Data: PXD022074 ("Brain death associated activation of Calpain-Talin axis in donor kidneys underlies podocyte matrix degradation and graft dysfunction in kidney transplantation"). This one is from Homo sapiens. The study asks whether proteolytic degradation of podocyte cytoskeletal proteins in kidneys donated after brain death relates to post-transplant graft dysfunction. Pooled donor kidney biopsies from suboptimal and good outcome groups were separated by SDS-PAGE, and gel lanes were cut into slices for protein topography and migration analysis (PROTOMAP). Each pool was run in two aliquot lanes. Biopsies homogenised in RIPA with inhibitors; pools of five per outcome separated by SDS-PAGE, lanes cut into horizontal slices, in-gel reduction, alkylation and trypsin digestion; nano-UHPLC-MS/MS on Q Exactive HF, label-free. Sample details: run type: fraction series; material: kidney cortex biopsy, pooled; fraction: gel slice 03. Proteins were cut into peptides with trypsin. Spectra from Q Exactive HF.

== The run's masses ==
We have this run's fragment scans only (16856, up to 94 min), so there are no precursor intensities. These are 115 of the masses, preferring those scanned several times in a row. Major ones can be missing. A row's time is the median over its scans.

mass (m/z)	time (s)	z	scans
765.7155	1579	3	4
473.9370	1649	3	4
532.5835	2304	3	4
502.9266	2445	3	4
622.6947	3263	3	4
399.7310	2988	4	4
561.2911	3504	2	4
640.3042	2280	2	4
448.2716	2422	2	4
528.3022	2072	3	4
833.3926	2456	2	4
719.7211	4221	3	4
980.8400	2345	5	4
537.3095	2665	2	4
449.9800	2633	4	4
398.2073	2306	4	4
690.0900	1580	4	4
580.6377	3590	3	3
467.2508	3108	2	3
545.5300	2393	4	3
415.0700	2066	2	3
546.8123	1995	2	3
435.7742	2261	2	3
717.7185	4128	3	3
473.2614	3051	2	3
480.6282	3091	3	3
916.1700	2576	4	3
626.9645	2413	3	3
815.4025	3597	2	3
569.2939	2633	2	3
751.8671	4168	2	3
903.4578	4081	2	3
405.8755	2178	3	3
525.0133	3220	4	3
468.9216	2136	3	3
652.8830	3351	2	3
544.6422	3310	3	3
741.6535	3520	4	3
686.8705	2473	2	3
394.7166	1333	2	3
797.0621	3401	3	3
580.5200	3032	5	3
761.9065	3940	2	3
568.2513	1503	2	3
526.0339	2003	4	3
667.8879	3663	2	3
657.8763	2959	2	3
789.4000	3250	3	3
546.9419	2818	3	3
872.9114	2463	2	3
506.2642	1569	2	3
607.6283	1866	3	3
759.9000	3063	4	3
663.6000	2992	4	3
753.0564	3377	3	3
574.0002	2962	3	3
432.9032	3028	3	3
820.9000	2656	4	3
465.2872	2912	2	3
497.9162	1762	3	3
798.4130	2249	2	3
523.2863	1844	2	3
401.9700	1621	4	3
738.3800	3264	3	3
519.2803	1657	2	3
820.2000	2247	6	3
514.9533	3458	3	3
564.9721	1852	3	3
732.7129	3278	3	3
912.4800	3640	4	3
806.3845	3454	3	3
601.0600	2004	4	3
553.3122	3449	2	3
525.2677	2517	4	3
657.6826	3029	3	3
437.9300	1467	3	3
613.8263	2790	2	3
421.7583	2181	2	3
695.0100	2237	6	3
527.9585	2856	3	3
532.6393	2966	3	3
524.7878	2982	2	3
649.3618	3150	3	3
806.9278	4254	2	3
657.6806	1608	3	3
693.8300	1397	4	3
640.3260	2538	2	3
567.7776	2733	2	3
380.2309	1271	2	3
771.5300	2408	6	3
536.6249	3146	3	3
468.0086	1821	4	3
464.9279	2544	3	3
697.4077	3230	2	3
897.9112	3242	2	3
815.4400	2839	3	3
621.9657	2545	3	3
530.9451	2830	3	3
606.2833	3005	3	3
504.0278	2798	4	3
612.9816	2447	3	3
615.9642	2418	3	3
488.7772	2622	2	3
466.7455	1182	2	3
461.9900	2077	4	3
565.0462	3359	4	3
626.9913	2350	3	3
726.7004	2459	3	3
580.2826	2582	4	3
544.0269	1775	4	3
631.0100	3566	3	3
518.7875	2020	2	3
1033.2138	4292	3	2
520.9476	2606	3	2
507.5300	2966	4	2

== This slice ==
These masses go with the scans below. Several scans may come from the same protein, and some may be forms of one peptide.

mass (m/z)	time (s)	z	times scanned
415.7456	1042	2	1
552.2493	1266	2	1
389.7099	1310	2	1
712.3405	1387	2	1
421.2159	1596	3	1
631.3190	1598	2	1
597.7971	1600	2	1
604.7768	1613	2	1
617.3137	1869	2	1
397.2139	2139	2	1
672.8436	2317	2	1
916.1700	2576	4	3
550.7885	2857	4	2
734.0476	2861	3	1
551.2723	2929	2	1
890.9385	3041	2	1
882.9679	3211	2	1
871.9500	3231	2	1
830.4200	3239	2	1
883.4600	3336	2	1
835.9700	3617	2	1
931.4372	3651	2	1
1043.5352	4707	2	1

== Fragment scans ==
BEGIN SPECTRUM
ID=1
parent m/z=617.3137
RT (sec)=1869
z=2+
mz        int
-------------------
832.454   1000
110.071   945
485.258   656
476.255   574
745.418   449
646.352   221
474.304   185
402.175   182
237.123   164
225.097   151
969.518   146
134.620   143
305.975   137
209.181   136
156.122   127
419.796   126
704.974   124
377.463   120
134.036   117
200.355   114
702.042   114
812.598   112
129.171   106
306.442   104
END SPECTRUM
Assignments: 474.304 (y4) | 646.352 (y6 +GD) | 745.418 (y7 +V) | 832.454 (y8 +S) | 969.518 (y9 +H) | 485.258 (y9^2+) | 402.175 (b3 +TYH) | 476.255 (y9-H2O^2+) | 237.123 (a2) | 225.097 (internal-HS) | 110.071 (immonium H)
Best hit: TYHSVGDSVLR [99%]

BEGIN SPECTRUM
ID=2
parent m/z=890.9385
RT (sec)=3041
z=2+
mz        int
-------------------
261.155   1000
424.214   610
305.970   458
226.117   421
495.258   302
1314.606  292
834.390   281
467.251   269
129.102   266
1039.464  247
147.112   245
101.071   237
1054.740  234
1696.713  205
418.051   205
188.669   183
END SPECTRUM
Assignments: 147.112 (y1 +K) | 261.155 (y3 +GG) | 424.214 (y4 +Y) | 495.258 (y5 +A) | 1314.606 (y12) | 834.390 (y15^2+ +PQQ) | 129.102 (y1-H2O) | 226.117 (internal-PQ) | 101.071 (immonium Q)
Best hit: LPQQFQGDQLMAYGGK [90%]

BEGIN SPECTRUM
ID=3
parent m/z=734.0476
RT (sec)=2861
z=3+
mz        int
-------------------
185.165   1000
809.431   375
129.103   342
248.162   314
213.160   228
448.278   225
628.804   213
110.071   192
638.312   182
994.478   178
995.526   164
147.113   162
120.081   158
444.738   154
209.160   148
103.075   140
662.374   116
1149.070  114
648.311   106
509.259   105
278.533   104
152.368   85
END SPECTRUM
Assignments: 147.113 (y1 +K) | 248.162 (y2 +T) | 448.278 (y4 +SL) | 662.374 (y6 +VD) | 809.431 (y7 +F) | 995.526 (y9 +SV) | 994.478 (y18^2+) | 213.160 (b2 +LV) | 444.738 (b8^2+) | 509.259 (b9^2+ +E) | 129.103 (y1-H2O) | 648.311 (y12-NH3^2+) | 638.312 (b12-NH3^2+) | 185.165 (a2) | 110.071 (immonium H) | 120.081 (immonium F)
Best hit: LVSNHSLHETSSVFVDSLTK [90%]

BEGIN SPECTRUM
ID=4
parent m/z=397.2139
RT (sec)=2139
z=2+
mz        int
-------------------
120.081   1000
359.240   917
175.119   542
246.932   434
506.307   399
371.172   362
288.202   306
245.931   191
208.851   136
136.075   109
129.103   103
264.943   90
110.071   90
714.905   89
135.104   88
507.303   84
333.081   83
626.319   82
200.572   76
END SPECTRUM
Assignments: 175.119 (y1 +R) | 288.202 (y2 +L) | 359.240 (y3 +A) | 506.307 (y4 +F) | 120.081 (immonium F)
Best hit: EGTFALR [98%]

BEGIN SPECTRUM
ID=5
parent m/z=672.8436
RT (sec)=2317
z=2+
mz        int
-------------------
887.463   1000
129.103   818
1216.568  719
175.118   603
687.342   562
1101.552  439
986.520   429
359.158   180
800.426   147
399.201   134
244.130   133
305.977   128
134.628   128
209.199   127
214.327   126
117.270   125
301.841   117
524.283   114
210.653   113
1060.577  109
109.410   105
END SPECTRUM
Assignments: 175.118 (y1 +R) | 524.283 (y4 +YVS) | 687.342 (y5 +Y) | 800.426 (y6 +I) | 887.463 (y7 +S) | 986.520 (y8 +V) | 1101.552 (y9 +D) | 1216.568 (y10 +D) | 244.130 (b2 +KD) | 359.158 (b3 +D)
Best hit: KDDVSIYYVSR [99%]

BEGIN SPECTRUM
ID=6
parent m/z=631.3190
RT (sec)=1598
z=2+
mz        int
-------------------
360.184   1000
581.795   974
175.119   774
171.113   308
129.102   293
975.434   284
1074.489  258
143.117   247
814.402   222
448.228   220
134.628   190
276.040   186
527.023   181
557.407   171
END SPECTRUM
Assignments: 175.119 (y1 +R) | 448.228 (y3 +C(cam)I) | 360.184 (y5^2+ +RD) | 581.795 (y10^2+) | 171.113 (b2 +VA) | 814.402 (b8) | 975.434 (y8-NH3) | 1074.489 (y9-NH3) | 143.117 (a2)
Best hit: VAVSADRDC(cam)IR [99%]

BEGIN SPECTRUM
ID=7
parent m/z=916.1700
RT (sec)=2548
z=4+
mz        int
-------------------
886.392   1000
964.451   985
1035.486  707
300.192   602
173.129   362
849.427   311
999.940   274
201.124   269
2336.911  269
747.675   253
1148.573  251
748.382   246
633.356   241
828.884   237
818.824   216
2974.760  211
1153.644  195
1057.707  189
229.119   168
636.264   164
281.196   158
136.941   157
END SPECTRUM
Assignments: -
Best hit: unassigned
Seems to contain ions of: SLVEPKEDEKGDDVDDPENQNSALADTDASGGLTK (4+), giving 201.124 (b2) | 300.192 (b3) | 633.356 (y7) | 748.382 (y8) | 849.427 (y9) | 1148.573 (y12)

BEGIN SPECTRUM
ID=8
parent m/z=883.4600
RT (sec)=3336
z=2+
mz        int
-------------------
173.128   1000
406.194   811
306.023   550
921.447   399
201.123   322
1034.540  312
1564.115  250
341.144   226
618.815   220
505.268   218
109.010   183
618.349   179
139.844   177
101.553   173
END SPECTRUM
Assignments: 406.194 (y4) | 505.268 (y5 +V) | 618.349 (y6 +L) | 921.447 (y9 +SES) | 1034.540 (y10 +L) | 201.123 (b2 +TV) | 173.128 (a2)
Best hit: TVTETSLLSESLVSN(deam)GK [80%]

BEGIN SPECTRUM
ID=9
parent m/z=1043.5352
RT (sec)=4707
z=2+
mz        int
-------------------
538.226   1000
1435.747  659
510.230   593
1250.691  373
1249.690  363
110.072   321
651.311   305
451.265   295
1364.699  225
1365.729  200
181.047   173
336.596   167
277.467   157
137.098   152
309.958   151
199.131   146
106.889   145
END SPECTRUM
Assignments: 451.265 (y3 +YIR) | 1249.690 (y11) | 1364.699 (y12 +D) | 1435.747 (y13 +A) | 538.226 (b5) | 651.311 (b6 +L) | 510.230 (a5) | 110.072 (immonium H) | 1250.691 (y11 isotope)
Best hit: (pyro)-QSTTHLADGPFAVLVDYIR [90%]

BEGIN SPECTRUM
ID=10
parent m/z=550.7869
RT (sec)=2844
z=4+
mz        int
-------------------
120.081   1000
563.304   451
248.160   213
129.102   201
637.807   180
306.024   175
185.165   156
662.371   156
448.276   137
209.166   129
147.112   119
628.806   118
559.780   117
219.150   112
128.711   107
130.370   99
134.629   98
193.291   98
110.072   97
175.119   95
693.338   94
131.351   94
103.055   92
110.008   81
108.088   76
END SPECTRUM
The same neutral mass as scan 3, in a different charge state and at about the same time. Shared peaks include scan 3's y1, y2, y4 and y6.
Assignments: 147.112 (y1 +K) | 248.160 (y2 +T) | 448.276 (y4 +SL) | 563.304 (y5 +D) | 662.371 (y6 +V) | 559.780 (b10^2+) | 129.102 (y1-H2O) | 637.807 (b12-H2O^2+) | 185.165 (a2) | 110.072 (immonium H) | 120.081 (immonium F)
Best hit: LVSNHSLHETSSVFVDSLTK [90%]

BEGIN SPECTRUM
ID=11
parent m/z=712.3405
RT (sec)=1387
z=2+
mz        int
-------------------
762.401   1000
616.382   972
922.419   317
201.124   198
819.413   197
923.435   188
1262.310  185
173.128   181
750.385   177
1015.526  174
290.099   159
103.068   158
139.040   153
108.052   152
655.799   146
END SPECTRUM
Assignments: 762.401 (y7) | 922.419 (y8 +C(cam)) | 655.799 (y12^2+) | 201.124 (b2 +LS) | 173.128 (a2) | 290.099 (internal-SSD)
Best hit: LSSDVC(cam)PTSDKSK [90%]

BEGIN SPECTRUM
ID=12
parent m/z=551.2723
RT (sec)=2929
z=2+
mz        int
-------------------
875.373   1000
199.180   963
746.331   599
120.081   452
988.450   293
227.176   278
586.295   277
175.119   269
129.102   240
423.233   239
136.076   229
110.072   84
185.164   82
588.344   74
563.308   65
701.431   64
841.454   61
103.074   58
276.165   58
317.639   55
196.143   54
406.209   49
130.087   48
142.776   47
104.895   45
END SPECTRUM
Assignments: 175.119 (y1 +R) | 276.165 (y2 +T) | 423.233 (y3 +F) | 586.295 (y4 +Y) | 746.331 (y5 +C(cam)) | 875.373 (y6 +E) | 988.450 (y7 +L) | 227.176 (b2 +LL) | 406.209 (y3-NH3) | 199.180 (a2) | 120.081 (immonium F) | 136.076 (immonium Y)
Best hit: LLEC(cam)YFTR [99%]

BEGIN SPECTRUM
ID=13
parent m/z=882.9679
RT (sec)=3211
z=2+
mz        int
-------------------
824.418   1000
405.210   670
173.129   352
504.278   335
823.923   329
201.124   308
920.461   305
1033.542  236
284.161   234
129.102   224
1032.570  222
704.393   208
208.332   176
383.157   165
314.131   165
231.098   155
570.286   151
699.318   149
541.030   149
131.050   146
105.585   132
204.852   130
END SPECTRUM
Assignments: 405.210 (y4) | 504.278 (y5 +V) | 704.393 (y7 +SL) | 920.461 (y9 +SE) | 1033.542 (y10 +L) | 201.124 (b2 +TV) | 129.102 (y1-H2O) | 823.923 (y16-NH3^2+) | 284.161 (b3-H2O) | 173.129 (a2) | 231.098 (internal-TE)
Best hit: TVTETSLLSESLVSNGK [90%]

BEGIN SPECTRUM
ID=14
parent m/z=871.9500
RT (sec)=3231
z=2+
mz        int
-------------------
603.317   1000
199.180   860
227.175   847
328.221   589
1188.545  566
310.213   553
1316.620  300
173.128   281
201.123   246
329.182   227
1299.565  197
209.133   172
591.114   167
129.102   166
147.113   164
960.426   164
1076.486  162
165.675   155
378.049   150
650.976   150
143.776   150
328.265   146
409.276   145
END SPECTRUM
Assignments: 147.113 (y1 +K) | 603.317 (y5) | 1188.545 (y10) | 1316.620 (y11 +Q) | 227.175 (b2 +II) | 328.221 (b3 +T) | 129.102 (y1-H2O) | 1299.565 (y11-NH3) | 310.213 (b3-H2O) | 409.276 (b4-H2O) | 199.180 (a2) | 173.128 (internal-TV-CO) | 201.123 (internal-TV) | 329.182 (internal-TVQ)
Best hit: IITVQLDENNPVEMK [90%]

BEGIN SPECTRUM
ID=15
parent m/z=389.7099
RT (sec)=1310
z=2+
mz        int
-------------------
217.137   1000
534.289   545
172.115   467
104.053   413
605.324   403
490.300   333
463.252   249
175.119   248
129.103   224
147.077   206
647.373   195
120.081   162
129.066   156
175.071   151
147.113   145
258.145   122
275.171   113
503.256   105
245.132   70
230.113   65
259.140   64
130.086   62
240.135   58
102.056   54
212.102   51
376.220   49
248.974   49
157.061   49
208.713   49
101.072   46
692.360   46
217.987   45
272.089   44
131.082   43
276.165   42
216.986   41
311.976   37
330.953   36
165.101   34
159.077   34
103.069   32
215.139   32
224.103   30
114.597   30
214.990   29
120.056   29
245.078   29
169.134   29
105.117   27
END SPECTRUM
Assignments: 147.113 (y1 +K) | 275.171 (y2 +Q) | 376.220 (y3 +T) | 463.252 (y4 +S) | 534.289 (y5 +A) | 647.373 (y6 +L) | 245.132 (b2 +ML) | 129.103 (y1-H2O) | 130.086 (y1-NH3) | 258.145 (y2-NH3) | 217.137 (a2) | 131.082 (internal-AS-CO) | 159.077 (internal-AS) | 212.102 (internal-TQ-H2O) | 230.113 (internal-TQ) | 101.072 (immonium Q) | 104.053 (immonium M)
Best hit: MLASTQK [99%]

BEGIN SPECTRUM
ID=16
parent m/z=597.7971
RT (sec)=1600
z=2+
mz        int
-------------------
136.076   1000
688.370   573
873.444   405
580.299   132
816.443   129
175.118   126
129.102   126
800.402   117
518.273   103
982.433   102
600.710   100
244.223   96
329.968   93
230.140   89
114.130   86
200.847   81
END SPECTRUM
Assignments: 175.118 (y1 +R) | 518.273 (y4 +QQS) | 688.370 (y6 +GL) | 816.443 (y7 +Q) | 873.444 (y8 +G) | 136.076 (immonium Y)
Best hit: ASYGQGLQQSR [99%]

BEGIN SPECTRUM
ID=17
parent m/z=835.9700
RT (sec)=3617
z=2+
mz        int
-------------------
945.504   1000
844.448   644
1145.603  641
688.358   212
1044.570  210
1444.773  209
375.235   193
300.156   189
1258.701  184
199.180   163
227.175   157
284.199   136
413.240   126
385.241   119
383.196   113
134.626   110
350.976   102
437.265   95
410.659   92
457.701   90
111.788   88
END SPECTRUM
Assignments: 945.504 (y8) | 1044.570 (y9 +V) | 1145.603 (y10 +T) | 1444.773 (y13 +IEG) | 227.175 (b2 +IL) | 199.180 (a2) | 300.156 (internal-IEG) | 413.240 (internal-LIEG)
Best hit: ILIEGTVKNEKSDPK [90%]

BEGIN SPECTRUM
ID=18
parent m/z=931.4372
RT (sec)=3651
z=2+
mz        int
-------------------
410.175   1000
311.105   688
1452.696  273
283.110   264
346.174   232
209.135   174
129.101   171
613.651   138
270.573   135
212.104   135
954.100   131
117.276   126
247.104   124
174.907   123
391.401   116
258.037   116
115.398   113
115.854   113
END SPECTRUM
Assignments: 1452.696 (y13) | 311.105 (b2 +M(ox)Y) | 410.175 (b3 +V) | 129.101 (y1-H2O) | 346.174 (b3-CH4SO) | 283.110 (a2)
Best hit: M(ox)YVPMTEDIYNAISAK [60%]

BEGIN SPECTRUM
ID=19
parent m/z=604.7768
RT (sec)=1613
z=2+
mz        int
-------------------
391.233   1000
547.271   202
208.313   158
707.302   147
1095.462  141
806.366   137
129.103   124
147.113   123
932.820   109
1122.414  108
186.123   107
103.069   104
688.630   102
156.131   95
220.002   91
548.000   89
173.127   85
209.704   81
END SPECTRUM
Assignments: 147.113 (y1 +K) | 547.271 (y5) | 707.302 (y6 +C(cam)) | 806.366 (y7 +V) | 1095.462 (y10 +SSD) | 129.103 (y1-H2O) | 173.127 (a2)
Best hit: LSSDVC(cam)PTSDK [99%]

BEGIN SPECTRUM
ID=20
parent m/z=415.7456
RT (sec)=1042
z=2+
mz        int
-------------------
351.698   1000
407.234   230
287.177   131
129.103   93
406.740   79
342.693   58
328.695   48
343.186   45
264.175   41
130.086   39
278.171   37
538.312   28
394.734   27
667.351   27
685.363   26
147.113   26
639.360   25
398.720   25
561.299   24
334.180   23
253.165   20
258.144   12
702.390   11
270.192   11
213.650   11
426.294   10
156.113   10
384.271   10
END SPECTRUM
Assignments: 147.113 (y1 +K) | 702.390 (y6) | 351.698 (y6^2+) | 278.171 (b5^2+) | 342.693 (b6^2+ +E) | 129.103 (y1-H2O) | 130.086 (y1-NH3) | 258.144 (y2-H2O) | 685.363 (y6-NH3) | 343.186 (y6-NH3^2+) | 538.312 (b5-NH3) | 667.351 (b6-NH3) | 334.180 (b6-NH3^2+) | 406.740 (precursor-H2O^2+) | 407.234 (precursor-NH3^2+)
Best hit: KRGNVEK [75%]

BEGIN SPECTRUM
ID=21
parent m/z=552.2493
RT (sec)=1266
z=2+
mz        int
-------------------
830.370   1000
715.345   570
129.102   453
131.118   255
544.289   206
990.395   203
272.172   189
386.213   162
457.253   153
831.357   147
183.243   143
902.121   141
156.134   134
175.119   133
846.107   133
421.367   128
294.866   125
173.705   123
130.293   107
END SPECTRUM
Assignments: 175.119 (y1 +R) | 272.172 (y2 +P) | 386.213 (y3 +N) | 457.253 (y4 +A) | 544.289 (y5 +S) | 715.345 (y7 +GN) | 830.370 (y8 +D) | 990.395 (y9 +C(cam))
Best hit: IC(cam)DGNSANPR [99%]

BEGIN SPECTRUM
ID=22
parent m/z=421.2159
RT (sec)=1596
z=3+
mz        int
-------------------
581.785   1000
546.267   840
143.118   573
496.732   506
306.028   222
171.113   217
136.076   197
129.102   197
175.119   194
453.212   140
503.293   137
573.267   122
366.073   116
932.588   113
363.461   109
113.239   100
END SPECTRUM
Same neutral mass as scan 6, in a different charge state and at about the same time. The peaks in common include that scan's b2, y1 and y10^2+.
Assignments: 175.119 (y1 +R) | 453.212 (y7^2+) | 496.732 (y8^2+ +S) | 546.267 (y9^2+ +V) | 581.785 (y10^2+ +A) | 171.113 (b2 +VA) | 573.267 (y10-NH3^2+) | 143.118 (a2)
Best hit: VAVSADRDC(cam)IR [99%]

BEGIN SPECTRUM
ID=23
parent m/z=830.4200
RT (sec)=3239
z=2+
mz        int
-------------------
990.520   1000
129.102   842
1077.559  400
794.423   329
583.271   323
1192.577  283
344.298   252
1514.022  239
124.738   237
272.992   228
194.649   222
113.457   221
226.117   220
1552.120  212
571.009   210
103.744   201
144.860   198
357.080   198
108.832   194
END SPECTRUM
Assignments: 794.423 (y7) | 990.520 (y9 +PV) | 1077.559 (y10 +S) | 1192.577 (y11 +D) | 583.271 (b5)
Best hit: (pyro)-QLDKDSPVSAFTVNR [90%]

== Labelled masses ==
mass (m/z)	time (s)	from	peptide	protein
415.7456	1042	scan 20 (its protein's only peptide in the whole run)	KRGNVEK (uncertain)	TCAF1, if the peptide is right (rests on one peptide)
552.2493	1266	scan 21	IC(cam)DGNSANPR	LAMA1
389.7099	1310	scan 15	MLASTQK	LAMA1
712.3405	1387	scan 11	LSSDVC(cam)PTSDKSK	IGF2R
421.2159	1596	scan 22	VAVSADRDC(cam)IR	LAMA1
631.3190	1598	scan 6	VAVSADRDC(cam)IR	LAMA1
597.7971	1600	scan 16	ASYGQGLQQSR	LAMA1
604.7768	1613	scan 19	LSSDVC(cam)PTSDK	IGF2R
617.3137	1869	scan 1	TYHSVGDSVLR	IGF2R
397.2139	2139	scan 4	EGTFALR	LAMA1
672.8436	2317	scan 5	KDDVSIYYVSR	SLC27A2
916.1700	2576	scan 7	not assigned	-
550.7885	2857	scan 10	LVSNHSLHETSSVFVDSLTK	FLNA
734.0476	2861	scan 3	LVSNHSLHETSSVFVDSLTK	FLNA
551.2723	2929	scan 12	LLEC(cam)YFTR	HUWE1
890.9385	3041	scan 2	LPQQFQGDQLMAYGGK	LAMA1
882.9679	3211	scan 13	TVTETSLLSESLVSNGK	LAMA1
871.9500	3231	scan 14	IITVQLDENNPVEMK	LAMA1
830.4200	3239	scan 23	(pyro)-QLDKDSPVSAFTVNR	LAMA1
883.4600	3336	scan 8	TVTETSLLSESLVSN(deam)GK (uncertain)	LAMA1, if the peptide is right
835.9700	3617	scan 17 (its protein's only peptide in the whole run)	ILIEGTVKNEKSDPK	SCN4B (rests on one peptide)
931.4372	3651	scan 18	M(ox)YVPMTEDIYNAISAK (uncertain)	SLC27A2, if the peptide is right
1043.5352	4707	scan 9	(pyro)-QSTTHLADGPFAVLVDYIR	HUWE1

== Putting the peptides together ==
- Scans 1, 11 and 19: 3 peptides of Cation-independent mannose-6-phosphate receptor (IGF2R, P11717). These scans cover residues 92-102 and 1265-1277 of its 2491 residues.
- Scans 2, 4, 6, 13, 14, 15, 16, 21, 22 and 23: 9 peptides of Laminin subunit alpha-1 (LAMA1, P25391). These scans cover residues 68-77, 1134-1140, 1221-1236, 1324-1334, 1636-1642, 1926-1942, 2118-2128, 2594-2608 and 2870-2884 of its 3075 residues. Scan 8 may belong here too.
- Scans 9 and 12: 2 peptides of E3 ubiquitin-protein ligase HUWE1 (HUWE1, Q7Z6Z7). These scans cover residues 3972-3990 and 4123-4130 of its 4374 residues.